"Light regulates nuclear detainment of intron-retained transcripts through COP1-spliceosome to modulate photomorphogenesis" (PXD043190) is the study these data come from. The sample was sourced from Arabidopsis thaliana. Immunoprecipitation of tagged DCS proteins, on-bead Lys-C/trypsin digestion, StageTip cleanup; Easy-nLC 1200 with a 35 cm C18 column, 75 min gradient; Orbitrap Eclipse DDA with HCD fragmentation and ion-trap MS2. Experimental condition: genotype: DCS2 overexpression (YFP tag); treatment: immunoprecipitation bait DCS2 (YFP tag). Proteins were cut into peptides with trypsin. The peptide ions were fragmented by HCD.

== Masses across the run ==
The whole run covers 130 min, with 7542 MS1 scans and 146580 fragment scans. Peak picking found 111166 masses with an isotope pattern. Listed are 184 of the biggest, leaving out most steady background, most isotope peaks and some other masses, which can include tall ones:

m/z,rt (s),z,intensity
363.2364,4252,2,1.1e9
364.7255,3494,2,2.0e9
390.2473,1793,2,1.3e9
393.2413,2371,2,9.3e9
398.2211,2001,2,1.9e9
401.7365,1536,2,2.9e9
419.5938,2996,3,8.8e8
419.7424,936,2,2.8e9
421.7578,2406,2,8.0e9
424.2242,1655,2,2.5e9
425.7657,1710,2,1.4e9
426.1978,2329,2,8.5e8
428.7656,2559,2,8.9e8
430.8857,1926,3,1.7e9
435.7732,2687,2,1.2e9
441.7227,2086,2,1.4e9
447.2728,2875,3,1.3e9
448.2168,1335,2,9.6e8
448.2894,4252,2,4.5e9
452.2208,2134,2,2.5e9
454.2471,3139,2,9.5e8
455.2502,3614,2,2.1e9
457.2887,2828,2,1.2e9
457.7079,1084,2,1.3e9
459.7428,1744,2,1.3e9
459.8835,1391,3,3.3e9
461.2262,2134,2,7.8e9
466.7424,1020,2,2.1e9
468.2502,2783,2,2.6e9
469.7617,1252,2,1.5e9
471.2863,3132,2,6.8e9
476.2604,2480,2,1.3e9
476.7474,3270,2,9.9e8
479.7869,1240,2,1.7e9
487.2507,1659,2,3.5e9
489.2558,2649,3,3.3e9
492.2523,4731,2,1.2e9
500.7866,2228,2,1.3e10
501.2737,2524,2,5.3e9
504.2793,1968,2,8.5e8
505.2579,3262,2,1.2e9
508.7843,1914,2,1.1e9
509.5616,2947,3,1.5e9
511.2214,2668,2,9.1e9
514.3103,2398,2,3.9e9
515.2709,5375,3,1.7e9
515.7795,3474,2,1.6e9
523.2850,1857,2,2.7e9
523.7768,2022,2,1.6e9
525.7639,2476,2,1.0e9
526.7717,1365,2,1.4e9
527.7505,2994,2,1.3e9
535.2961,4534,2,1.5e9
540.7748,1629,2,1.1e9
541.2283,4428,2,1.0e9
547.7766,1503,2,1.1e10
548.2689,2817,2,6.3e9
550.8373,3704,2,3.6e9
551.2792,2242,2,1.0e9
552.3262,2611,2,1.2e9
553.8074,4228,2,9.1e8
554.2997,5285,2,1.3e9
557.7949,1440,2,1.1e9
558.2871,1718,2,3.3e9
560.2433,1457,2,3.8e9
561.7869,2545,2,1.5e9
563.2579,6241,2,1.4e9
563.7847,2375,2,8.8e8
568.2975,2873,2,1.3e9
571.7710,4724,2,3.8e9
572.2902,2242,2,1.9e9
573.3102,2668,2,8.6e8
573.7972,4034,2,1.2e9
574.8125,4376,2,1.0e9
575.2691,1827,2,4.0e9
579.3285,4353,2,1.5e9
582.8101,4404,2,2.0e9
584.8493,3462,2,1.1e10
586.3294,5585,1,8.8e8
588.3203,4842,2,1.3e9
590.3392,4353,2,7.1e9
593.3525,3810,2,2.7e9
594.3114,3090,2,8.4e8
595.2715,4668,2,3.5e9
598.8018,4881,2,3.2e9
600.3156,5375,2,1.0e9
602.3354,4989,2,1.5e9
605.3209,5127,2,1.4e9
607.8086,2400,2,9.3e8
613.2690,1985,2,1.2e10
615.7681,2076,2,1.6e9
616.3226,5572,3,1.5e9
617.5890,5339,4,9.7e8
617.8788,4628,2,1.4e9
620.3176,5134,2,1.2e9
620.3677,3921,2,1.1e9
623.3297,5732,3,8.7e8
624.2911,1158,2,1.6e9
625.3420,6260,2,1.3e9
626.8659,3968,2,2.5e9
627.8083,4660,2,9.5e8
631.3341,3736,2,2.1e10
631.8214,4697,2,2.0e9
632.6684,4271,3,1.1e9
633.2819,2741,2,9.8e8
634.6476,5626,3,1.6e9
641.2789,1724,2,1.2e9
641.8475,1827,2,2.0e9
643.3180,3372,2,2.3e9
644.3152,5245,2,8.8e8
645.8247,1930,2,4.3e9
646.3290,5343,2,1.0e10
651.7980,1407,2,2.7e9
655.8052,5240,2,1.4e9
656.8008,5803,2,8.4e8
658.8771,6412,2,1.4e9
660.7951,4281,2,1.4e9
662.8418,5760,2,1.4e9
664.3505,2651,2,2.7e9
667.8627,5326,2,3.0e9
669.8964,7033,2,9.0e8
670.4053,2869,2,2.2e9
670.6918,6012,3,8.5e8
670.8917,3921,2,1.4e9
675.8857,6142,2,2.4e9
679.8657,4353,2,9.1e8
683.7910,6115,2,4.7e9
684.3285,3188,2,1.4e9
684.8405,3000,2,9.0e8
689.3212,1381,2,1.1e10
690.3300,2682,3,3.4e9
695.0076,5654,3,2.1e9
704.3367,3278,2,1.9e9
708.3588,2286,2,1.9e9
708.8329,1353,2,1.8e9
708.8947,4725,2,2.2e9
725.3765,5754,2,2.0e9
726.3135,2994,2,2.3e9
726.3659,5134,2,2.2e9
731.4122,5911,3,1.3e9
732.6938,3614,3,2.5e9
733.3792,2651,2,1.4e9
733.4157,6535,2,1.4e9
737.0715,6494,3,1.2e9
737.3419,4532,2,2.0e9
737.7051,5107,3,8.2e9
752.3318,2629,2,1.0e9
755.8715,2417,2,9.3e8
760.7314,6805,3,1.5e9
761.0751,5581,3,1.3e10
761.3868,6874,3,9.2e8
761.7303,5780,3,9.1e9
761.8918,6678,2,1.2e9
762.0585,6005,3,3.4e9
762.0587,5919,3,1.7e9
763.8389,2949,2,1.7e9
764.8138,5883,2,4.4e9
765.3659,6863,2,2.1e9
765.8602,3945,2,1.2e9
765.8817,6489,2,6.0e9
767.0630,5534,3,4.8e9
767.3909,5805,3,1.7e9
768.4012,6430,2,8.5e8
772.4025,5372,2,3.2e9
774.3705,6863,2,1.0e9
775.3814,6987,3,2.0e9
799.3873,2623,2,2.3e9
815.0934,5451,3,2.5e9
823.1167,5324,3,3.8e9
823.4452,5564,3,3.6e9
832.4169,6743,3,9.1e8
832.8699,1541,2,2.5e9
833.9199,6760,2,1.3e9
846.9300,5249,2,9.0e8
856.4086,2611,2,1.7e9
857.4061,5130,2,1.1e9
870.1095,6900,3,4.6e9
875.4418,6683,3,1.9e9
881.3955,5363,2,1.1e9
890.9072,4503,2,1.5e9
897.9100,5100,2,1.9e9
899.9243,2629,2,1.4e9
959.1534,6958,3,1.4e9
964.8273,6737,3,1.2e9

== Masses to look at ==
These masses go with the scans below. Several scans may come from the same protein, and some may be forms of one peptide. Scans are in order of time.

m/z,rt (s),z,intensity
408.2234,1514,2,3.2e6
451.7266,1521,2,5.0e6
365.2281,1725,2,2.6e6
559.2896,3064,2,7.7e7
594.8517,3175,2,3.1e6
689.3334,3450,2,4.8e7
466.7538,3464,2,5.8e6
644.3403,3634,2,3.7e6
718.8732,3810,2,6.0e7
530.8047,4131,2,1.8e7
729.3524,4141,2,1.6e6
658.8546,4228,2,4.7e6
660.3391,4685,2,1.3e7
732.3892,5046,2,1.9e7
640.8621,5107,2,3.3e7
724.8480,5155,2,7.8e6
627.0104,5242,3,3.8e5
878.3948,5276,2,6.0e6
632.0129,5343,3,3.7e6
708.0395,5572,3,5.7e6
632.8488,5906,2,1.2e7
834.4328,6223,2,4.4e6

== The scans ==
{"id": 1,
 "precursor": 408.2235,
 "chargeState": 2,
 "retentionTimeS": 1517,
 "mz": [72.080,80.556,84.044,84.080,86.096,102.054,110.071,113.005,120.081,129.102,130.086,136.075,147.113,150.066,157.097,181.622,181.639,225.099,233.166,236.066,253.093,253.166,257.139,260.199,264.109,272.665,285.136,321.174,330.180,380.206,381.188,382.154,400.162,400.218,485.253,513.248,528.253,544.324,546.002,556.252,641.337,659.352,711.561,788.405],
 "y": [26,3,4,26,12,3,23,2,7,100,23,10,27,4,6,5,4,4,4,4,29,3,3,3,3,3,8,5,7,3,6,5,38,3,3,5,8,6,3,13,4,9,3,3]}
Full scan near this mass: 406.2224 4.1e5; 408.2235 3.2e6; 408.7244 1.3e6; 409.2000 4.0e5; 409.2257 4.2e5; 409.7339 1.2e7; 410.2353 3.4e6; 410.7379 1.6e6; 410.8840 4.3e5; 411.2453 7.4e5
Best match: GVDHFIK
Est. probability: 85%
From: Protein ROOT HAIR DEFECTIVE 3 (RHD3, P93042)
Peak annotations: 147.113 -> y1, 260.199 -> y2, 544.324 -> y4, 272.665 -> y4++, 659.352 -> y5, 330.180 -> y5++, 157.097 -> b2, 556.252 -> b5, 130.086 -> y1-NH3, 641.337 -> y5-H2O, 321.174 -> y5-H2O++, 129.102 -> a2, 528.253 -> a5, 225.099 -> DH-CO internal, 253.093 -> DH internal, 257.139 -> HF-CO internal, 285.136 -> HF internal, 400.162 -> DHF internal, 513.248 -> DHFI internal, 72.080 -> imm V, 84.080 -> imm K-NH3, 86.096 -> imm L/I, 110.071 -> imm H, 120.081 -> imm F

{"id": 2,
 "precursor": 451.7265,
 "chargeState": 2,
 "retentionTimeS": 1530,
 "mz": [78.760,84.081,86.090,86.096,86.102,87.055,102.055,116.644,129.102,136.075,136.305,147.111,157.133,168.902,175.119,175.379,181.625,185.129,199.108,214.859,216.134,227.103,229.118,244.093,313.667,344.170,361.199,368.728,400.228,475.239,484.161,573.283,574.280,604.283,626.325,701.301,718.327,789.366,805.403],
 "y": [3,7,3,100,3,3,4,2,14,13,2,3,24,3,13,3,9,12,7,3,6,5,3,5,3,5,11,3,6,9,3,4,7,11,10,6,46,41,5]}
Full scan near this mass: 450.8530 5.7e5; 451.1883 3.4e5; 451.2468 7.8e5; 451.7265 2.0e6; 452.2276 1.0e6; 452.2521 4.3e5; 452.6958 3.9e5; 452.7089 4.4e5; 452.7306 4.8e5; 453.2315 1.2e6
Best match: IANENWR
Est. probability: 99%
From: Protein ROOT HAIR DEFECTIVE 3 (RHD3, P93042)
Peak annotations: 175.119 -> y1, 361.199 -> y2, 475.239 -> y3, 604.283 -> y4, 718.327 -> y5, 789.366 -> y6, 185.129 -> b2, 344.170 -> y2-NH3, 701.301 -> y5-NH3, 157.133 -> a2, 244.093 -> NE internal, 86.096 -> imm L/I, 87.055 -> imm N, 102.055 -> imm E

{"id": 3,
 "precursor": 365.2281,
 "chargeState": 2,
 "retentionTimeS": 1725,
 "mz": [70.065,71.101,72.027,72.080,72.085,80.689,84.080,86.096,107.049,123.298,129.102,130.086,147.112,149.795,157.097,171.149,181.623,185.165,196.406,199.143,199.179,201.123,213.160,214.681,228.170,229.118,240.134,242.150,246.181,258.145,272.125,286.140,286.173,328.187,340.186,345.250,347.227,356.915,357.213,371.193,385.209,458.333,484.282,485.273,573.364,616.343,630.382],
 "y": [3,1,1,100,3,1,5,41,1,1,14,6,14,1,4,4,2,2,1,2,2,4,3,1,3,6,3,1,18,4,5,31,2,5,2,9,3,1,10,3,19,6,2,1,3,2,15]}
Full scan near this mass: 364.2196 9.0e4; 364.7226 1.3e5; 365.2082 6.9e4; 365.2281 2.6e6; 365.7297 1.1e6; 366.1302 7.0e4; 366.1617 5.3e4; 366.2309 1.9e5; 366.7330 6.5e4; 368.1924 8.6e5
Best match: VGDLVVK
Est. probability: 90%
Alternatives: VGDIVVK (5%)
From: Aspartic proteinase A1 (APA1, O65390) (or a close relative)
Peak annotations, taking the likeliest candidate: 147.112 -> y1, 246.181 -> y2, 345.250 -> y3, 458.333 -> y4, 573.364 -> y5, 630.382 -> y6, 157.097 -> b2, 272.125 -> b3, 385.209 -> b4, 484.282 -> b5, 130.086 -> y1-NH3, 228.170 -> y2-H2O, 129.102 -> a2, 357.213 -> a4, 171.149 -> VV-CO internal, 185.165 -> LV-CO internal, 199.143 -> VV internal, 201.123 -> DL-CO internal, 213.160 -> LV internal, 229.118 -> DL internal, 286.140 -> GDL internal, 328.187 -> DLV internal, 72.080 -> imm V, 84.080 -> imm K-NH3, 86.096 -> imm L/I

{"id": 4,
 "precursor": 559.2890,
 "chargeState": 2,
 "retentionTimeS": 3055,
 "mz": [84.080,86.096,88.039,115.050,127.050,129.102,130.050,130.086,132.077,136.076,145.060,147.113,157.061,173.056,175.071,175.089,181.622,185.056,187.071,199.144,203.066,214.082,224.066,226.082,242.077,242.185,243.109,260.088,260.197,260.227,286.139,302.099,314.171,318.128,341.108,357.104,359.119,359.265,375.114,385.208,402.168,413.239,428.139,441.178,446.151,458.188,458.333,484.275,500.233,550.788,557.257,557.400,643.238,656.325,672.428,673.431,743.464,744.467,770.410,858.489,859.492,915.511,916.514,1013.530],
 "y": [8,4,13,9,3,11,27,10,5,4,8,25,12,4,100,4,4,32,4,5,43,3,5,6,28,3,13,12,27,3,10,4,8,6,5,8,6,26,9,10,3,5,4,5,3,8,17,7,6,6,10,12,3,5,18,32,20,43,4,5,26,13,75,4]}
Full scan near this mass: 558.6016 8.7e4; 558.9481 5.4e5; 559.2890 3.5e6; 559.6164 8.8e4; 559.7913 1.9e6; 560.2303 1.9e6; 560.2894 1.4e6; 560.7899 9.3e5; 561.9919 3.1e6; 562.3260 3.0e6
Best match: DSGDADVVVLK
Est. probability: 99%
From: Aspartic proteinase A1 (APA1, O65390)
Peak annotations: 147.113 -> y1, 260.197 -> y2, 359.265 -> y3, 458.333 -> y4, 557.400 -> y5, 672.428 -> y6, 743.464 -> y7, 858.489 -> y8, 915.511 -> y9, 203.066 -> b2, 260.088 -> b3, 375.114 -> b4, 446.151 -> b5, 129.102 -> y1-H2O, 130.086 -> y1-NH3, 242.185 -> y2-H2O, 185.056 -> b2-H2O, 242.077 -> b3-H2O, 357.104 -> b4-H2O, 428.139 -> b5-H2O, 88.039 -> a1, 175.071 -> a2, 127.050 -> SG-H2O internal, 145.060 -> SG internal, 173.056 -> GD internal, 187.071 -> DA internal, 199.144 -> VV internal, 286.139 -> ADV internal, 302.099 -> DAD internal, 314.171 -> DVV internal, 359.119 -> GDAD internal, 385.208 -> ADVV internal, 413.239 -> DVVV internal, 84.080 -> imm K-NH3, 86.096 -> imm L/I

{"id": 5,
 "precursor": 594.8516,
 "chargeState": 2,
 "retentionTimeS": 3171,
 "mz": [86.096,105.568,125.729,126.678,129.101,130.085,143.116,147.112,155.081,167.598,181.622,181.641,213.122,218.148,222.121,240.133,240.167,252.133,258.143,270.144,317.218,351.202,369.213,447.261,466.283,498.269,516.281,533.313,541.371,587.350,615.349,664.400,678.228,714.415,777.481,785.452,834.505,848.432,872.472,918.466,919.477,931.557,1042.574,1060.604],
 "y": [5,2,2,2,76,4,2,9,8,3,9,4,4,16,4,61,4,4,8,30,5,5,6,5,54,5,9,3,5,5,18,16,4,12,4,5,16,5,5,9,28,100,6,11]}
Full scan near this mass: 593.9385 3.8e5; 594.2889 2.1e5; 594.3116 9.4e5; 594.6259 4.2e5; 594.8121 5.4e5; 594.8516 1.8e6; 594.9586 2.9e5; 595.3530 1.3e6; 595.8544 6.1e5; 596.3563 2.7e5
Best match: KEPGITFVVAK
Est. probability: 99%
From: Aspartic proteinase A1 (APA1, O65390)
Peak annotations: 147.112 -> y1, 218.148 -> y2, 317.218 -> y3, 664.400 -> y6, 777.481 -> y7, 834.505 -> y8, 931.557 -> y9, 466.283 -> y9++, 1060.604 -> y10, 258.143 -> b2, 872.472 -> b8, 1042.574 -> b10, 129.101 -> y1-H2O, 130.085 -> y1-NH3, 240.133 -> b2-H2O, 155.081 -> PG internal, 369.213 -> PGIT internal, 447.261 -> TFVV internal, 516.281 -> PGITF internal, 615.349 -> PGITFV internal, 86.096 -> imm L/I

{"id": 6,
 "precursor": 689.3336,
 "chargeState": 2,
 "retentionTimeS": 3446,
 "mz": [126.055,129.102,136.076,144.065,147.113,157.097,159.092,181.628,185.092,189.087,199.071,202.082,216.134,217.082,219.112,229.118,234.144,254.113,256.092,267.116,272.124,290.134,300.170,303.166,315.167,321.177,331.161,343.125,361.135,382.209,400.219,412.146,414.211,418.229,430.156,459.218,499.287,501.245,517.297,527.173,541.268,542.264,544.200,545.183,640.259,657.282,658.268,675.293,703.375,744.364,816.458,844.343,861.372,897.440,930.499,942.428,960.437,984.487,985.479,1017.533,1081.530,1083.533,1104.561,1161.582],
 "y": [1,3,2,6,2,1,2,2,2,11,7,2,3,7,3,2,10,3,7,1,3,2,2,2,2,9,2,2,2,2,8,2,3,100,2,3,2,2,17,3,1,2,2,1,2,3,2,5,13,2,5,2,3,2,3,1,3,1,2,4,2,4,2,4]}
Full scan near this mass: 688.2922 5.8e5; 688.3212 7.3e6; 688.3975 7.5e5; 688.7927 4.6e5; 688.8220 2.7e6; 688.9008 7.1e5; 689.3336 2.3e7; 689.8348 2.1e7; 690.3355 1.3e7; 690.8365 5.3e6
Best match: DTGSSNLWVPSSK
Est. probability: 99%
From: Aspartic proteinase A1 (APA1, O65390)
Peak annotations: 147.113 -> y1, 234.144 -> y2, 321.177 -> y3, 418.229 -> y4, 517.297 -> y5, 703.375 -> y6, 816.458 -> y7, 930.499 -> y8, 1017.533 -> y9, 1104.561 -> y10, 1161.582 -> y11, 217.082 -> b2, 361.135 -> b4, 675.293 -> b7, 861.372 -> b8, 960.437 -> b9, 129.102 -> y1-H2O, 216.134 -> y2-H2O, 303.166 -> y3-H2O, 400.219 -> y4-H2O, 499.287 -> y5-H2O, 199.071 -> b2-H2O, 256.092 -> b3-H2O, 343.125 -> b4-H2O, 430.156 -> b5-H2O, 544.200 -> b6-H2O, 545.183 -> b6-NH3, 657.282 -> b7-H2O, 658.268 -> b7-NH3, 844.343 -> b8-NH3, 942.428 -> b9-H2O, 189.087 -> a2, 157.097 -> PS-CO internal, 185.092 -> PS internal, 202.082 -> SN internal, 254.113 -> PSS-H2O internal, 272.124 -> PSS internal, 300.170 -> LW internal, 315.167 -> SNL internal, 414.211 -> NLW internal, 501.245 -> SNLW internal, 159.092 -> imm W

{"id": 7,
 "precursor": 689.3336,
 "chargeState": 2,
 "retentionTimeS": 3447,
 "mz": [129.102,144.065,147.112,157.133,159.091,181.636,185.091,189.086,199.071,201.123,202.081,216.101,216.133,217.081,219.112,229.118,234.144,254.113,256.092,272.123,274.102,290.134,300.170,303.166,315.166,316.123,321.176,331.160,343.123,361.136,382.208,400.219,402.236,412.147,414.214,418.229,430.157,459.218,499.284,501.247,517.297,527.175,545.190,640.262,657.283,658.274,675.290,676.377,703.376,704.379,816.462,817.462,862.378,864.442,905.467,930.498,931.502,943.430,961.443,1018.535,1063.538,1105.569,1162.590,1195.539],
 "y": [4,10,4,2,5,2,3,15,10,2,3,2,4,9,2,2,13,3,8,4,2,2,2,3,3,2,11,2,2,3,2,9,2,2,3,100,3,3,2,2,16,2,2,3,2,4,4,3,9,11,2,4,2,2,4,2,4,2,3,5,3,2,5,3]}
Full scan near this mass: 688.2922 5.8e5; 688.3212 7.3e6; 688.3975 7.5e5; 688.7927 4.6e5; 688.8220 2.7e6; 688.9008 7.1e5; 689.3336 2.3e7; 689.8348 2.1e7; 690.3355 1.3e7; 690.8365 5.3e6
Same precursor as scan 6 and at about the same time. Shared peaks include that scan's y1, y2, y3, y4, y5, y6, y7 and y8.
Best match: DTGSSNLWVPSSK
Est. probability: 99%
From: Aspartic proteinase A1 (APA1, O65390)
Peak annotations: 147.112 -> y1, 234.144 -> y2, 321.176 -> y3, 418.229 -> y4, 517.297 -> y5, 703.376 -> y6, 816.462 -> y7, 930.498 -> y8, 217.081 -> b2, 274.102 -> b3, 361.136 -> b4, 675.290 -> b7, 129.102 -> y1-H2O, 216.133 -> y2-H2O, 303.166 -> y3-H2O, 400.219 -> y4-H2O, 499.284 -> y5-H2O, 199.071 -> b2-H2O, 256.092 -> b3-H2O, 343.123 -> b4-H2O, 430.157 -> b5-H2O, 657.283 -> b7-H2O, 189.086 -> a2, 185.091 -> PS internal, 202.081 -> SN internal, 254.113 -> PSS-H2O internal, 272.123 -> PSS internal, 300.170 -> LW internal, 315.166 -> SNL internal, 414.214 -> NLW internal, 501.247 -> SNLW internal, 159.091 -> imm W

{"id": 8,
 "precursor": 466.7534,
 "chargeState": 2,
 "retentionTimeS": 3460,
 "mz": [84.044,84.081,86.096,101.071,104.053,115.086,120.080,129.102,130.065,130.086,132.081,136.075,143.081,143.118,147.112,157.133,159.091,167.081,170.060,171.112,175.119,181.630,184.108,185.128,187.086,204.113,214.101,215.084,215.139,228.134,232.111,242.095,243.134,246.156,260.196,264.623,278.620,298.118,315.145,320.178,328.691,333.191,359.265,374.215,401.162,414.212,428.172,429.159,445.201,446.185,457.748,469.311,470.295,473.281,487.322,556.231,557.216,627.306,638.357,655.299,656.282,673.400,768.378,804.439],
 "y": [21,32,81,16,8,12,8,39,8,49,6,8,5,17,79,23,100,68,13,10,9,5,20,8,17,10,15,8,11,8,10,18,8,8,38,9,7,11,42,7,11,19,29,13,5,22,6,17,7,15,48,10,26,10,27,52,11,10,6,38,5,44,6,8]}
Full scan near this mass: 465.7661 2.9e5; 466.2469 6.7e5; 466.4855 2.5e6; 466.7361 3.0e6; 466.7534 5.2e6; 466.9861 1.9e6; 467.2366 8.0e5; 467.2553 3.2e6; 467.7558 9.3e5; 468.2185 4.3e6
Best match: QMWQVIK
Est. probability: 99%
From: Protein ROOT HAIR DEFECTIVE 3 (RHD3, P93042)
Peak annotations: 147.112 -> y1, 260.196 -> y2, 359.265 -> y3, 487.322 -> y4, 673.400 -> y5, 804.439 -> y6, 446.185 -> b3, 129.102 -> y1-H2O, 130.086 -> y1-NH3, 469.311 -> y4-H2O, 470.295 -> y4-NH3, 328.691 -> y5-NH3++, 242.095 -> b2-H2O, 428.172 -> b3-H2O, 429.159 -> b3-NH3, 556.231 -> b4-H2O, 557.216 -> b4-NH3, 655.299 -> b5-H2O, 656.282 -> b5-NH3, 768.378 -> b6-H2O, 101.071 -> a1, 232.111 -> a2, 457.748 -> p-H2O++, 228.134 -> QV internal, 315.145 -> WQ internal, 414.212 -> WQV internal, 84.044 -> imm Q-NH3, 84.081 -> imm K-NH3, 86.096 -> imm L/I, 104.053 -> imm M, 159.091 -> imm W

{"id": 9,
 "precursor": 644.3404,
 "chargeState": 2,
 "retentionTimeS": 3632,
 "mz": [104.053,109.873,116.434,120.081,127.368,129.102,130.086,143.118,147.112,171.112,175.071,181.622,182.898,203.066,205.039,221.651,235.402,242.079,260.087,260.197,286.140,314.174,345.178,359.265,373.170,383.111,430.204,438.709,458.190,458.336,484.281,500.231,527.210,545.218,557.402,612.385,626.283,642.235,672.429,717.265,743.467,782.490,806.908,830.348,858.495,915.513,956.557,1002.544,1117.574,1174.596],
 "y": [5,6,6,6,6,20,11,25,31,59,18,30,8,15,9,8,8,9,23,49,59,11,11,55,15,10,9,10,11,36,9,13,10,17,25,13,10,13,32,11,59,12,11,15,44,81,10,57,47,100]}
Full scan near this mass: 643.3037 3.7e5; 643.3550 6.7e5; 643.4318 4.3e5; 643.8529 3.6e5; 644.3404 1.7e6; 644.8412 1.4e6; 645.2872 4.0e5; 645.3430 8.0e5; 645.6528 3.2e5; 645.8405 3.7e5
Compared with scan 4, the neutral mass is about 170.10 Da heavier. Recurring here: that scan's y2, y3, y4, y5, y6, y7, y8 and y9. Shifted by that mass: scan 4's b2 to 373.170 (b4 here), b4 to 545.218 (b6 here).
Best match: LGDSGDADVVVLK
Est. probability: 99%
From: Aspartic proteinase A1 (APA1, O65390)
Peak annotations: 147.112 -> y1, 260.197 -> y2, 359.265 -> y3, 458.336 -> y4, 557.402 -> y5, 672.429 -> y6, 743.467 -> y7, 858.495 -> y8, 915.513 -> y9, 1002.544 -> y10, 1117.574 -> y11, 1174.596 -> y12, 171.112 -> b2, 286.140 -> b3, 373.170 -> b4, 545.218 -> b6, 830.348 -> b9, 129.102 -> y1-H2O, 130.086 -> y1-NH3, 527.210 -> b6-H2O, 143.118 -> a2, 345.178 -> a4, 175.071 -> DS-CO internal, 203.066 -> DS internal, 242.079 -> GDS-H2O internal, 260.087 -> GDS internal, 314.174 -> DVV internal

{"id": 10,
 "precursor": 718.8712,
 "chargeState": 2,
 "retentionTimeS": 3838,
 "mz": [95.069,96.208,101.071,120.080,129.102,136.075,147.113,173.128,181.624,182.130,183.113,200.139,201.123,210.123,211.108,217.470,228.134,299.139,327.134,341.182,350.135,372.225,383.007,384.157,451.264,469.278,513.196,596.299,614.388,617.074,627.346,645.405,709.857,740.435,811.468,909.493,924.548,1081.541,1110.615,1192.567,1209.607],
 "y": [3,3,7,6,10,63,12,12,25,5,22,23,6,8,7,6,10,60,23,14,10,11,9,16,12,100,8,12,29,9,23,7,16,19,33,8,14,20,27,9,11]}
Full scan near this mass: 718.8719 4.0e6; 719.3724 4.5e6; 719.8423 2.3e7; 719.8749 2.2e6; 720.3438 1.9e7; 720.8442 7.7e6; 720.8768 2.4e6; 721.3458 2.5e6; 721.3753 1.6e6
Best match: YYGEIAIGTPPQK
Est. probability: 99%
From: Aspartic proteinase A1 (APA1, O65390) (or a close relative)
Peak annotations: 147.113 -> y1, 372.225 -> y3, 469.278 -> y4, 627.346 -> y6, 740.435 -> y7, 811.468 -> y8, 924.548 -> y9, 1110.615 -> y11, 327.134 -> b2, 384.157 -> b3, 513.196 -> b4, 129.102 -> y1-H2O, 451.264 -> y4-H2O, 299.139 -> a2, 350.135 -> YGE internal, 101.071 -> imm Q, 136.075 -> imm Y

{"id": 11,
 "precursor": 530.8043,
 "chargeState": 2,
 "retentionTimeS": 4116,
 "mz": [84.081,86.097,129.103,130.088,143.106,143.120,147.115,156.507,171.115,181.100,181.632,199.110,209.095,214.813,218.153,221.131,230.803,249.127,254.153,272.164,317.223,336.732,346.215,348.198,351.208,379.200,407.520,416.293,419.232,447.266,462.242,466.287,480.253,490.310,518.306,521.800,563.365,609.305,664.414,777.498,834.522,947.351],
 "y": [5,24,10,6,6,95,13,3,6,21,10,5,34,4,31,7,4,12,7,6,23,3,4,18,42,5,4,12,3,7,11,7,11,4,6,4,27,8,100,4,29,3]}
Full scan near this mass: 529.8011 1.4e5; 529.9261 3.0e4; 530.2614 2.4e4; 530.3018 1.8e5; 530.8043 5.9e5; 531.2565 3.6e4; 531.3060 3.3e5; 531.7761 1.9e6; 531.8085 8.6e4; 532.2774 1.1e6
Against scan 5, this peptide measures about 128.09 Da lighter. Recurring here: scan 5's y1, y2, y3, y6, y7, y8 and y9++.
Best match: EPGITFVVAK
Est. probability: 99%
From: Aspartic proteinase A1 (APA1, O65390)
Peak annotations: 147.115 -> y1, 218.153 -> y2, 317.223 -> y3, 416.293 -> y4, 563.365 -> y5, 664.414 -> y6, 777.498 -> y7, 834.522 -> y8, 466.287 -> y9++, 129.103 -> y1-H2O, 130.088 -> y1-NH3, 209.095 -> b2-H2O, 379.200 -> b4-H2O, 480.253 -> b5-H2O, 199.110 -> a2, 143.120 -> GI-CO internal, 171.115 -> GI internal, 221.131 -> TF-CO internal, 249.127 -> TF internal, 254.153 -> GIT-H2O internal, 272.164 -> GIT internal, 346.215 -> FVV internal, 348.198 -> TFV internal, 419.232 -> GITF internal, 447.266 -> TFVV internal, 84.081 -> imm K-NH3, 86.097 -> imm L/I

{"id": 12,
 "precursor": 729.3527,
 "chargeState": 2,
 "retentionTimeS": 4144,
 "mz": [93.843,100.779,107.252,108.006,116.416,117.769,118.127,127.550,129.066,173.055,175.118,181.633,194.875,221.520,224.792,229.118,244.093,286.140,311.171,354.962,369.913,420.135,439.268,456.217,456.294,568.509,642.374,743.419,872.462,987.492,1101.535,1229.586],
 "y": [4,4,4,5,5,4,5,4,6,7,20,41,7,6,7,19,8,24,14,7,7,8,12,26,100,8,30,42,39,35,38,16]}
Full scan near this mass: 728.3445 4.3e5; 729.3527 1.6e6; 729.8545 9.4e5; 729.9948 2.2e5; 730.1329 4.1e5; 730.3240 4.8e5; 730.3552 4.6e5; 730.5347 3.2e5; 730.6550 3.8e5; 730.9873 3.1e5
Best match: LDGANDETWPAIR
Est. probability: 99%
From: Protein ROOT HAIR DEFECTIVE 3 (RHD3, P93042)
Peak annotations: 175.118 -> y1, 456.294 -> y4, 642.374 -> y5, 743.419 -> y6, 872.462 -> y7, 987.492 -> y8, 1101.535 -> y9, 1229.586 -> y11, 229.118 -> b2, 286.140 -> b3, 439.268 -> y4-NH3, 129.066 -> GA internal, 173.055 -> DG internal, 244.093 -> DGA internal

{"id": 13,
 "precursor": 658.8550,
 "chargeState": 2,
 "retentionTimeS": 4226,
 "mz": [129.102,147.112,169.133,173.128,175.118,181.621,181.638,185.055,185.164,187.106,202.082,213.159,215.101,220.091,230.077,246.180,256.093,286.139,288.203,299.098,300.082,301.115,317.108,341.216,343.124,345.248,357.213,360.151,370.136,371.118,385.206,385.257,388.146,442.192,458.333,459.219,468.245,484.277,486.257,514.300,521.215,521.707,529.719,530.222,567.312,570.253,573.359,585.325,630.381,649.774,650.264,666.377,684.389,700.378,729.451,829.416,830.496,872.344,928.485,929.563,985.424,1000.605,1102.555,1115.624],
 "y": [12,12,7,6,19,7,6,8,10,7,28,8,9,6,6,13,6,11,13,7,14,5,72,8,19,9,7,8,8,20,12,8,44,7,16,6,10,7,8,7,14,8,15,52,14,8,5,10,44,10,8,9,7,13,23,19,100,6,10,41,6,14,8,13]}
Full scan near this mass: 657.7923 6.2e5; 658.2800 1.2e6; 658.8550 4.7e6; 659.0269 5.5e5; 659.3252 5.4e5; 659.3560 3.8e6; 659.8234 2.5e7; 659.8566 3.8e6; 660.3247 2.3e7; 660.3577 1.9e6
Relative to scan 3, this peptide measures about 587.25 Da heavier. The peaks in common include that scan's y1, y2, y3, y4, y5 and y6.
Best match: SNDAVTVGDLVVK
Est. probability: 99%
From: Aspartic proteinase A1 (APA1, O65390)
Peak annotations: 147.112 -> y1, 246.180 -> y2, 345.248 -> y3, 458.333 -> y4, 573.359 -> y5, 630.381 -> y6, 729.451 -> y7, 830.496 -> y8, 929.563 -> y9, 1000.605 -> y10, 1115.624 -> y11, 202.082 -> b2, 317.108 -> b3, 388.146 -> b4, 129.102 -> y1-H2O, 185.055 -> b2-NH3, 299.098 -> b3-H2O, 300.082 -> b3-NH3, 370.136 -> b4-H2O, 371.118 -> b4-NH3, 570.253 -> b6-H2O, 360.151 -> a4, 185.164 -> LV-CO internal, 213.159 -> LV internal, 230.077 -> ND internal, 286.139 -> DAV internal, 301.115 -> NDA internal, 357.213 -> VTVG internal, 385.206 -> VGDL internal

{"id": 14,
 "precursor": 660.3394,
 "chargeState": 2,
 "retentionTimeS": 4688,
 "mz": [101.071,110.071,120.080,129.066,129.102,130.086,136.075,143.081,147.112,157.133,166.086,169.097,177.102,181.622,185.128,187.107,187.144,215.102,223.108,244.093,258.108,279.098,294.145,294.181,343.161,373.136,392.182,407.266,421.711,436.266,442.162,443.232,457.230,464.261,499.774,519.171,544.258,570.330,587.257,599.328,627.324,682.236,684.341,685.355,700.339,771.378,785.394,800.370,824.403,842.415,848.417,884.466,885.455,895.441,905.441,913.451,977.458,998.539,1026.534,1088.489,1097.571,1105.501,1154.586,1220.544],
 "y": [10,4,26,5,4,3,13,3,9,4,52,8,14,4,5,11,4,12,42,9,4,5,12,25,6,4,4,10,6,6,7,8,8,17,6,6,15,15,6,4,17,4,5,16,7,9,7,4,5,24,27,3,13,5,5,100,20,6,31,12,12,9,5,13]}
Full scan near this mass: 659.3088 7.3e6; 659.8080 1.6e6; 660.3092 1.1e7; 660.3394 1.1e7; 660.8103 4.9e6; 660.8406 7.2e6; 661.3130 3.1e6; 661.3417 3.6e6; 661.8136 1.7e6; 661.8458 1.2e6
Best match: AAAIHYGTGAIAGF
Est. probability: 99%
From: Aspartic proteinase A1 (APA1, O65390)
Peak annotations: 166.086 -> y1, 223.108 -> y2, 294.145 -> y3, 143.081 -> b2, 464.261 -> b5, 627.324 -> b6, 684.341 -> b7, 785.394 -> b8, 842.415 -> b9, 421.711 -> b9++, 913.451 -> b10, 457.230 -> b10++, 1026.534 -> b11, 1097.571 -> b12, 1154.586 -> b13, 824.403 -> b9-H2O, 895.441 -> b10-H2O, 436.266 -> a5, 599.328 -> a6, 885.455 -> a10, 998.539 -> a11, 101.071 -> GA-CO internal, 129.066 -> GA internal, 157.133 -> AI-CO internal, 185.128 -> AI internal, 110.071 -> imm H, 120.080 -> imm F, 136.075 -> imm Y

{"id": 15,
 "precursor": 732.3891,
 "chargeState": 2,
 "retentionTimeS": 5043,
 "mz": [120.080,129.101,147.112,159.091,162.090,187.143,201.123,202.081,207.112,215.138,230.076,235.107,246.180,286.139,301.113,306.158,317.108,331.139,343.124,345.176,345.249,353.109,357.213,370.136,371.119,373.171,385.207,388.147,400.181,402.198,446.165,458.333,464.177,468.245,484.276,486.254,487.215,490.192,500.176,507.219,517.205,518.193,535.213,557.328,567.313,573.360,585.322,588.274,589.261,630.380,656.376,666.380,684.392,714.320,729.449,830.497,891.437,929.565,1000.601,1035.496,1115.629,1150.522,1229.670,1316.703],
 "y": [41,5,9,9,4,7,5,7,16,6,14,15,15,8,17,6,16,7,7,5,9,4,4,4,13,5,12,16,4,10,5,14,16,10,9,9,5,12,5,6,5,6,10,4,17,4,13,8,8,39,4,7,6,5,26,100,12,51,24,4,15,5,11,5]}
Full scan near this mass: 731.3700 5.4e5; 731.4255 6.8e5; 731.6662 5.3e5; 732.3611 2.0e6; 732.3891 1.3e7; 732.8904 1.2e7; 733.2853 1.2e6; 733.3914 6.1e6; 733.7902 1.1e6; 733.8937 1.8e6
Relative to scan 13, the neutral mass is about 147.07 Da heavier. Recurring here: that scan's y4, y5, y6, y7, y8, y9, y10 and y11. Shifted by that mass: that scan's b3 to 464.177 (b4 here), b4 to 535.213 (b5 here).
Best match: FSNDAVTVGDLVVK
Est. probability: 99%
From: Aspartic proteinase A1 (APA1, O65390)
Peak annotations: 147.112 -> y1, 246.180 -> y2, 345.249 -> y3, 458.333 -> y4, 573.360 -> y5, 630.380 -> y6, 729.449 -> y7, 830.497 -> y8, 929.565 -> y9, 1000.601 -> y10, 1115.629 -> y11, 1229.670 -> y12, 1316.703 -> y13, 235.107 -> b2, 464.177 -> b4, 535.213 -> b5, 129.101 -> y1-H2O, 331.139 -> b3-H2O, 446.165 -> b4-H2O, 517.205 -> b5-H2O, 518.193 -> b5-NH3, 207.112 -> a2, 507.219 -> a5, 201.123 -> VT internal, 202.081 -> SN internal, 230.076 -> ND internal, 286.139 -> DAV internal, 301.113 -> NDA internal, 317.108 -> SND internal, 357.213 -> VTVG internal, 373.171 -> TVGD internal, 385.207 -> VGDL internal, 388.147 -> SNDA internal, 400.181 -> NDAV internal, 120.080 -> imm F

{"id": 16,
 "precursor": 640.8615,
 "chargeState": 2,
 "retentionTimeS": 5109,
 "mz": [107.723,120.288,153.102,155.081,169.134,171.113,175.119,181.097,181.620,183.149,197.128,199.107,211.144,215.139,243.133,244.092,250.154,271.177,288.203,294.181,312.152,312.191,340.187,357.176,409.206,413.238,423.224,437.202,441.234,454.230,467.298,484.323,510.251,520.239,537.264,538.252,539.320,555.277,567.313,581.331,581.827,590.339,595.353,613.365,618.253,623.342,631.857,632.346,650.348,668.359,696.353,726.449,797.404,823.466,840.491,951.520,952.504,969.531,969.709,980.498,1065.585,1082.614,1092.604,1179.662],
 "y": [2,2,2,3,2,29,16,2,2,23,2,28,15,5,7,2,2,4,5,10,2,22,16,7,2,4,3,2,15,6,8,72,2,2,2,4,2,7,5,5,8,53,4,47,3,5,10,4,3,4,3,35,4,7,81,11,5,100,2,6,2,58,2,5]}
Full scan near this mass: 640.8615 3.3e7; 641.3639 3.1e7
Best match: TPLENLEPVLR
Est. probability: 99%
From: Protein ROOT HAIR DEFECTIVE 3 (RHD3, P93042) (or a close relative)
Peak annotations: 175.119 -> y1, 288.203 -> y2, 484.323 -> y4, 613.365 -> y5, 726.449 -> y6, 840.491 -> y7, 969.531 -> y8, 1082.614 -> y9, 1179.662 -> y10, 590.339 -> y10++, 199.107 -> b2, 312.191 -> b3, 441.234 -> b4, 555.277 -> b5, 668.359 -> b6, 797.404 -> b7, 271.177 -> y2-NH3, 467.298 -> y4-NH3, 595.353 -> y5-H2O, 823.466 -> y7-NH3, 951.520 -> y8-H2O, 952.504 -> y8-NH3, 1065.585 -> y9-NH3, 581.331 -> y10-H2O++, 581.827 -> y10-NH3++, 181.097 -> b2-H2O, 294.181 -> b3-H2O, 423.224 -> b4-H2O, 537.264 -> b5-H2O, 538.252 -> b5-NH3, 650.348 -> b6-H2O, 171.113 -> a2, 413.238 -> a4, 631.857 -> p-H2O++, 632.346 -> p-NH3++, 169.134 -> PV-CO internal, 183.149 -> PL-CO internal, 197.128 -> PV internal, 211.144 -> PL internal, 215.139 -> LE-CO internal, 243.133 -> LE internal, 244.092 -> EN internal, 340.187 -> PLE internal, 357.176 -> LEN internal, 454.230 -> PLEN internal, 567.313 -> PLENL internal, 696.353 -> PLENLE internal

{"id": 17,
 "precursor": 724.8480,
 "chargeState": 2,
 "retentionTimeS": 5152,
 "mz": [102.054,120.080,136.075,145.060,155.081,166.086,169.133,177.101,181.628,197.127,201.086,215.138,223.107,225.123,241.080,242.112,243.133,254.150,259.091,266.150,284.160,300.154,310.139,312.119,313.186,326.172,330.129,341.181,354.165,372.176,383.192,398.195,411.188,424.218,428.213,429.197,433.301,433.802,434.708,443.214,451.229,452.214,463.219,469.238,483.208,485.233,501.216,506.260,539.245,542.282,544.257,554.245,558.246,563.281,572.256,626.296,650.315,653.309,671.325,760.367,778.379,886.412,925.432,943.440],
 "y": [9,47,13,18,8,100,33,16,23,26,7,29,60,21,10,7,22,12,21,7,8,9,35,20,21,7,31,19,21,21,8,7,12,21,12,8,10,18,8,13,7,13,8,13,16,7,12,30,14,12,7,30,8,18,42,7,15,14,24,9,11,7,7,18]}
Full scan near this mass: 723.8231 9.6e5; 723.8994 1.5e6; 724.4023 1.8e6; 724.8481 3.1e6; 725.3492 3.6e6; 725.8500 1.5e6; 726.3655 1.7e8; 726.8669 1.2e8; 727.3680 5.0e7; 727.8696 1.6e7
Best match: ELEEAVQSGPVSGF
Est. probability: 99%
From: Protein ROOT HAIR DEFECTIVE 3 (RHD3, P93042)
Peak annotations: 166.086 -> y1, 223.107 -> y2, 310.139 -> y3, 506.260 -> y5, 563.281 -> y6, 650.315 -> y7, 778.379 -> y8, 243.133 -> b2, 372.176 -> b3, 501.216 -> b4, 572.256 -> b5, 671.325 -> b6, 886.412 -> b8, 943.440 -> b9, 760.367 -> y8-H2O, 225.123 -> b2-H2O, 354.165 -> b3-H2O, 483.208 -> b4-H2O, 554.245 -> b5-H2O, 653.309 -> b6-H2O, 925.432 -> b9-H2O, 102.054 -> a1, 215.138 -> a2, 544.257 -> a5, 145.060 -> SG internal, 155.081 -> GP internal, 169.133 -> PV-CO internal, 197.127 -> PV internal, 201.086 -> EA internal, 241.080 -> EE-H2O internal, 242.112 -> SGP internal, 254.150 -> GPV internal, 259.091 -> EE internal, 266.150 -> PVS-H2O internal, 284.160 -> PVS internal, 300.154 -> EAV internal, 312.119 -> EEA-H2O internal, 330.129 -> EEA internal, 341.181 -> SGPV internal, 428.213 -> EAVQ internal, 429.197 -> EEAV internal, 443.214 -> LEEA internal, 120.080 -> imm F

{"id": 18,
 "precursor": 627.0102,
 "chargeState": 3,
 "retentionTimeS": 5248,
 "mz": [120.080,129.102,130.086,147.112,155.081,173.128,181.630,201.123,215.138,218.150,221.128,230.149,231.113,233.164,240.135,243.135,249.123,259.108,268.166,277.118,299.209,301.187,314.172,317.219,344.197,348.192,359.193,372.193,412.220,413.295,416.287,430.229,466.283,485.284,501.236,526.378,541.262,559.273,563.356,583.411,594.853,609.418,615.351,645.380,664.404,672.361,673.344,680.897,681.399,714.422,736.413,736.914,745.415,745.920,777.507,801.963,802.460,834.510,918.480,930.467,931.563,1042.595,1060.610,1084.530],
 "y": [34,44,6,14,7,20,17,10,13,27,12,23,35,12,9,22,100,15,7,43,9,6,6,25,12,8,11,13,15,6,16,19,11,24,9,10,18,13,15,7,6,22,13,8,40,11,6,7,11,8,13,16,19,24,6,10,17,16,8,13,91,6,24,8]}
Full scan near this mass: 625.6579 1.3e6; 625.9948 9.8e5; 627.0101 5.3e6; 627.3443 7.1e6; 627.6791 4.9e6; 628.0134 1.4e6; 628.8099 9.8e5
Relative to scan 5, this peptide measures about 690.32 Da heavier. Recurring here: scan 5's y1, y2, y3, y6, y8, y9, y9++ and y10.
Best match: EFIEATKEPGITFVVAK
Est. probability: 99%
From: Aspartic proteinase A1 (APA1, O65390)
Peak annotations: 147.112 -> y1, 218.150 -> y2, 317.219 -> y3, 416.287 -> y4, 563.356 -> y5, 664.404 -> y6, 834.510 -> y8, 931.563 -> y9, 466.283 -> y9++, 1060.610 -> y10, 594.853 -> y11++, 645.380 -> y12++, 680.897 -> y13++, 745.415 -> y14++, 801.963 -> y15++, 277.118 -> b2, 129.102 -> y1-H2O, 130.086 -> y1-NH3, 201.123 -> y2-NH3, 299.209 -> y3-H2O, 1042.595 -> y10-H2O, 736.413 -> y14-H2O++, 259.108 -> b2-H2O, 372.193 -> b3-H2O, 501.236 -> b4-H2O, 930.467 -> b8-H2O, 1084.530 -> b10-H2O, 249.123 -> a2, 155.081 -> PG internal, 215.138 -> IT internal, 230.149 -> TK internal, 243.135 -> IE internal, 268.166 -> PGI internal, 301.187 -> ATK internal, 314.172 -> IEA internal, 348.192 -> TFV internal, 359.193 -> TKE internal, 412.220 -> KEPG internal, 430.229 -> EATK internal, 615.351 -> PGITFV internal, 120.080 -> imm F, 681.399 -> y13++ iso1, 736.914 -> y14-H2O++ iso1, 745.920 -> y14++ iso1, 802.460 -> y15++ iso1

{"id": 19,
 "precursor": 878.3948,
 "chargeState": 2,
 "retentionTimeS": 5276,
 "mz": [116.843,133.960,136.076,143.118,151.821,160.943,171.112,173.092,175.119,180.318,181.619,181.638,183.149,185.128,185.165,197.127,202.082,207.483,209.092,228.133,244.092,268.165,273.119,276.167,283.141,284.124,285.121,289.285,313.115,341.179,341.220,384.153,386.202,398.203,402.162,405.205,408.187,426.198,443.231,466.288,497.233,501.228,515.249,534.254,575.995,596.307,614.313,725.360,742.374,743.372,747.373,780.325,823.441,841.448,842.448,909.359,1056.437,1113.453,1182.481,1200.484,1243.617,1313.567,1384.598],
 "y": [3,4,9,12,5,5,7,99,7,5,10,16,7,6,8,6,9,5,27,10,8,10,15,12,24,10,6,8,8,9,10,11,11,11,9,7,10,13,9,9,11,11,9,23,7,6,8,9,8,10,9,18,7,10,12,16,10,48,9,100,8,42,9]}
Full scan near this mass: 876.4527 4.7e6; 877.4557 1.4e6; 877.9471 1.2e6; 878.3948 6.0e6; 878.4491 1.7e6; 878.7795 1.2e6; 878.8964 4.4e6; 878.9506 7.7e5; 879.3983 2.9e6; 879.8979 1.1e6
Best match: GLSNALSGFEMDEETR
Est. probability: 99%
From: Protein ROOT HAIR DEFECTIVE 3 (RHD3, P93042)
Peak annotations: 175.119 -> y1, 276.167 -> y2, 405.205 -> y3, 534.254 -> y4, 780.325 -> y6, 909.359 -> y7, 1056.437 -> y8, 1113.453 -> y9, 1200.484 -> y10, 1313.567 -> y11, 1384.598 -> y12, 171.112 -> b2, 443.231 -> b5, 1182.481 -> y10-H2O, 426.198 -> b5-NH3, 143.118 -> a2, 273.119 -> SNA internal, 386.202 -> LSNA internal

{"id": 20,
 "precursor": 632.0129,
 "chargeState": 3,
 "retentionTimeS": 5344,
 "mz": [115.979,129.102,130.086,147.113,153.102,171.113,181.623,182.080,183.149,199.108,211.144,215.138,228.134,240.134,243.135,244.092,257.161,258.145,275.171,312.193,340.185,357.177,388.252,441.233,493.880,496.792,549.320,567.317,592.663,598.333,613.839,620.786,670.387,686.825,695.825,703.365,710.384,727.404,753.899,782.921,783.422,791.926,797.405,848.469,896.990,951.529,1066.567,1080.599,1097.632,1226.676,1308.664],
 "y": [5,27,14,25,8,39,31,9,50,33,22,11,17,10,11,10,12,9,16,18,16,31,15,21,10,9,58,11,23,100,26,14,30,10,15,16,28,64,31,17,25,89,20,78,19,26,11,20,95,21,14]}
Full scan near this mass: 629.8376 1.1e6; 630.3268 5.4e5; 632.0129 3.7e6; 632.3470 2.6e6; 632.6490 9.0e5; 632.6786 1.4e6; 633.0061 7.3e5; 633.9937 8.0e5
Against scan 16, this peptide measures about 613.31 Da heavier. Shared peaks include scan 16's b2, b3, b4 and b7. Moved by the same mass, divided by the ion's charge: scan 16's y4 to 1097.632 (y9 here), y5 to 1226.676 (y10 here), y10++ to 896.990 (y15++ here).
Best match: TPLENLEPVLREDIQK
Est. probability: 99%
From: Protein ROOT HAIR DEFECTIVE 3 (RHD3, P93042) (or a close relative)
Peak annotations: 147.113 -> y1, 275.171 -> y2, 388.252 -> y3, 1097.632 -> y9, 549.320 -> y9++, 1226.676 -> y10, 613.839 -> y10++, 670.387 -> y11++, 727.404 -> y12++, 791.926 -> y13++, 848.469 -> y14++, 896.990 -> y15++, 598.333 -> y15+++, 199.108 -> b2, 312.193 -> b3, 441.233 -> b4, 797.405 -> b7, 753.899 -> b13++, 129.102 -> y1-H2O, 130.086 -> y1-NH3, 257.161 -> y2-H2O, 258.145 -> y2-NH3, 1080.599 -> y9-NH3, 782.921 -> y13-H2O++, 171.113 -> a2, 183.149 -> PL-CO internal, 211.144 -> PL internal, 215.138 -> LE-CO internal, 228.134 -> NL internal, 243.135 -> LE internal, 244.092 -> EN internal, 340.185 -> PLE internal, 357.177 -> LEN internal, 567.317 -> PLENL internal, 710.384 -> PVLRED internal, 783.422 -> y13-H2O++ iso1

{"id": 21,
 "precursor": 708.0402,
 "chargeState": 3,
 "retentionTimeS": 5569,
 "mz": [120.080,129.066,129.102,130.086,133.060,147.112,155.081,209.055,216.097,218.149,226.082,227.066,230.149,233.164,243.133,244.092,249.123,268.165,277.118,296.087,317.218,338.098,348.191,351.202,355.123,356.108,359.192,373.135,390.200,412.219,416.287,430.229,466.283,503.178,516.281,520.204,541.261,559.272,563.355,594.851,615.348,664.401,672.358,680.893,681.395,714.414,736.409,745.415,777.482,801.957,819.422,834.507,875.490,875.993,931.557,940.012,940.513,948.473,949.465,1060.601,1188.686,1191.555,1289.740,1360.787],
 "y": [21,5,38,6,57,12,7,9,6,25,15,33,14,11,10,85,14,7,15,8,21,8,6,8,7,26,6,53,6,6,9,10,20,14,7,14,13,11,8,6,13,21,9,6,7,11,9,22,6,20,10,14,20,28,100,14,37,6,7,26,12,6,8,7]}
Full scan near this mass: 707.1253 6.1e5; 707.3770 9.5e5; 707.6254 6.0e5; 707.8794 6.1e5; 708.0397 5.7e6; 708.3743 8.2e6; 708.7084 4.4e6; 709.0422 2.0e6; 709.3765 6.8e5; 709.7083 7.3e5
Compared with scan 18, this peptide measures about 243.09 Da heavier. Shared peaks include scan 18's y8, y9, y9++, y10, y11++, y13++, y14++ and y15++. Shifted by that mass: scan 18's b2 to 520.204 (b4 here).
Best match: DQEFIEATKEPGITFVVAK
Est. probability: 99%
From: Aspartic proteinase A1 (APA1, O65390)
Peak annotations: 147.112 -> y1, 218.149 -> y2, 317.218 -> y3, 416.287 -> y4, 563.355 -> y5, 664.401 -> y6, 777.482 -> y7, 834.507 -> y8, 931.557 -> y9, 466.283 -> y9++, 1060.601 -> y10, 1188.686 -> y11, 594.851 -> y11++, 1289.740 -> y12, 1360.787 -> y13, 680.893 -> y13++, 745.415 -> y14++, 801.957 -> y15++, 875.490 -> y16++, 940.012 -> y17++, 244.092 -> b2, 373.135 -> b3, 520.204 -> b4, 1191.555 -> b10, 129.102 -> y1-H2O, 130.086 -> y1-NH3, 736.409 -> y14-H2O++, 226.082 -> b2-H2O, 227.066 -> b2-NH3, 355.123 -> b3-H2O, 356.108 -> b3-NH3, 503.178 -> b4-NH3, 216.097 -> a2, 155.081 -> PG internal, 230.149 -> TK internal, 243.133 -> IE internal, 249.123 -> TF internal, 268.165 -> PGI internal, 277.118 -> EF internal, 348.191 -> TFV internal, 359.192 -> TKE internal, 390.200 -> EFI internal, 412.219 -> KEPG internal, 430.229 -> EATK internal, 516.281 -> PGITF internal, 615.348 -> PGITFV internal, 120.080 -> imm F, 681.395 -> y13++ iso1, 875.993 -> y16++ iso1

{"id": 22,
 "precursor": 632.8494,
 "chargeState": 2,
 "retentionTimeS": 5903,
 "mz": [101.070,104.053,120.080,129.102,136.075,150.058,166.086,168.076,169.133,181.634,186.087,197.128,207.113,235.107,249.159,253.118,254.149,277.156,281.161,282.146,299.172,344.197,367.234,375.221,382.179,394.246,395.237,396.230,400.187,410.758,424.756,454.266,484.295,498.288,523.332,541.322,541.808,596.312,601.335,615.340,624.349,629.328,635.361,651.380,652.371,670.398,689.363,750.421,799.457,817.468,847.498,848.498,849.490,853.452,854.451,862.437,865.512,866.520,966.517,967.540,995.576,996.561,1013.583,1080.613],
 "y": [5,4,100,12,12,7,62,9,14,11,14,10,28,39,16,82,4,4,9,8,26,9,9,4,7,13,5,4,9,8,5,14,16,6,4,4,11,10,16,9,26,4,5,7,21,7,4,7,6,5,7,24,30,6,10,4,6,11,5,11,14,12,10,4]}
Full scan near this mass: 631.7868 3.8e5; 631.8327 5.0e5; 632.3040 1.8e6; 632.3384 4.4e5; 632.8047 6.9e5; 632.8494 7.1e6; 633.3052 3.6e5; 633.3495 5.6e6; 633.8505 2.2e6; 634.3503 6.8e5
Best match: QGLIKEPVFSF
Est. probability: 99%
From: Aspartic proteinase A1 (APA1, O65390)
Peak annotations: 166.086 -> y1, 253.118 -> y2, 400.187 -> y3, 596.312 -> y5, 853.452 -> y7, 966.517 -> y8, 186.087 -> b2, 299.172 -> b3, 865.512 -> b8, 235.107 -> y2-H2O, 382.179 -> y3-H2O, 168.076 -> b2-H2O, 281.161 -> b3-H2O, 282.146 -> b3-NH3, 394.246 -> b4-H2O, 523.332 -> b5-NH3, 651.380 -> b6-H2O, 652.371 -> b6-NH3, 847.498 -> b8-H2O, 848.498 -> b8-NH3, 498.288 -> b9-NH3++, 101.070 -> a1, 169.133 -> PV-CO internal, 197.128 -> PV internal, 344.197 -> PVF internal, 454.266 -> KEPV internal, 120.080 -> imm F

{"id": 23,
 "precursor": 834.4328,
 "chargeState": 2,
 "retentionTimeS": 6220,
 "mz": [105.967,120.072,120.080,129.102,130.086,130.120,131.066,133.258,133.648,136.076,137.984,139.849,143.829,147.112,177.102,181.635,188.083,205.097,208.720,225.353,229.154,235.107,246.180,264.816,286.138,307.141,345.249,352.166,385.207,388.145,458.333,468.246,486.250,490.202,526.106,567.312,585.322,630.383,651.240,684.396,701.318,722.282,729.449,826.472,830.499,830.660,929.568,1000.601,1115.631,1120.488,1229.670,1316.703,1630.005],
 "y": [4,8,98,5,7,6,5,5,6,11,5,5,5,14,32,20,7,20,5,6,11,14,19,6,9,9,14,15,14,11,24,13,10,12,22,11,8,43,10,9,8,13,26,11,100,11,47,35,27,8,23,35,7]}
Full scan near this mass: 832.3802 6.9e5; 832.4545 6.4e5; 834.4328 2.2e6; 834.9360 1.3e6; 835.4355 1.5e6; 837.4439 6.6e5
Relative to scan 15, this peptide measures about 204.09 Da heavier. Recurring here: scan 15's y6, y7, y8, y9, y10, y11, y12 and y13.
Best match: GFFSNDAVTVGDLVVK
Est. probability: 99%
From: Aspartic proteinase A1 (APA1, O65390)
Peak annotations: 147.112 -> y1, 246.180 -> y2, 345.249 -> y3, 458.333 -> y4, 630.383 -> y6, 729.449 -> y7, 830.499 -> y8, 929.568 -> y9, 1000.601 -> y10, 1115.631 -> y11, 1229.670 -> y12, 1316.703 -> y13, 205.097 -> b2, 352.166 -> b3, 129.102 -> y1-H2O, 130.086 -> y1-NH3, 229.154 -> y2-NH3, 651.240 -> b6-NH3, 722.282 -> b7-NH3, 177.102 -> a2, 235.107 -> FS internal, 286.138 -> DAV internal, 385.207 -> VGDL internal, 388.145 -> SNDA internal, 120.080 -> imm F

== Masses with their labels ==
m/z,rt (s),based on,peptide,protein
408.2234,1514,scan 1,GVDHFIK,RHD3
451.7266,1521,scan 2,IANENWR,RHD3
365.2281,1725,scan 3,VGDLVVK,APA1 (or a close relative)
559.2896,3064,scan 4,DSGDADVVVLK,APA1
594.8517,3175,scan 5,KEPGITFVVAK,APA1
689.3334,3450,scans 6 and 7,DTGSSNLWVPSSK,APA1
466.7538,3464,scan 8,QMWQVIK,RHD3
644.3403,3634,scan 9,LGDSGDADVVVLK,APA1
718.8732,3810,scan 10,YYGEIAIGTPPQK,APA1 (or a close relative)
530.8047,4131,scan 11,EPGITFVVAK,APA1
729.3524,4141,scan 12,LDGANDETWPAIR,RHD3
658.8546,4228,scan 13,SNDAVTVGDLVVK,APA1
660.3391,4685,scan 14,AAAIHYGTGAIAGF,APA1
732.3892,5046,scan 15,FSNDAVTVGDLVVK,APA1
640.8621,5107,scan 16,TPLENLEPVLR,RHD3 (or a close relative)
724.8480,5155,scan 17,ELEEAVQSGPVSGF,RHD3
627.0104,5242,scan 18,EFIEATKEPGITFVVAK,APA1
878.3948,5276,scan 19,GLSNALSGFEMDEETR,RHD3
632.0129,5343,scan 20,TPLENLEPVLREDIQK,RHD3 (or a close relative)
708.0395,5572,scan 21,DQEFIEATKEPGITFVVAK,APA1
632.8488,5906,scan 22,QGLIKEPVFSF,APA1
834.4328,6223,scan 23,GFFSNDAVTVGDLVVK,APA1

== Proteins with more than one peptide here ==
- Scans 1, 2, 8, 12, 16, 17, 19 and 20: 8 peptides of Protein ROOT HAIR DEFECTIVE 3 (RHD3, P93042). These scans cover residues 20-26, 173-188, 264-270, 301-321, 473-485 and 498-513 of its 802 residues. 2 of the peptides could also come from a close relative.
- Scans 3, 4, 5, 6, 7, 9, 10, 11, 13, 14, 15, 18, 21, 22 and 23: 14 peptides of Aspartic proteinase A1 (APA1, O65390). These scans cover residues 63-75, 82-94, 100-112, 139-185 and 212-222 of its 506 residues. 2 of the peptides could also come from a close relative.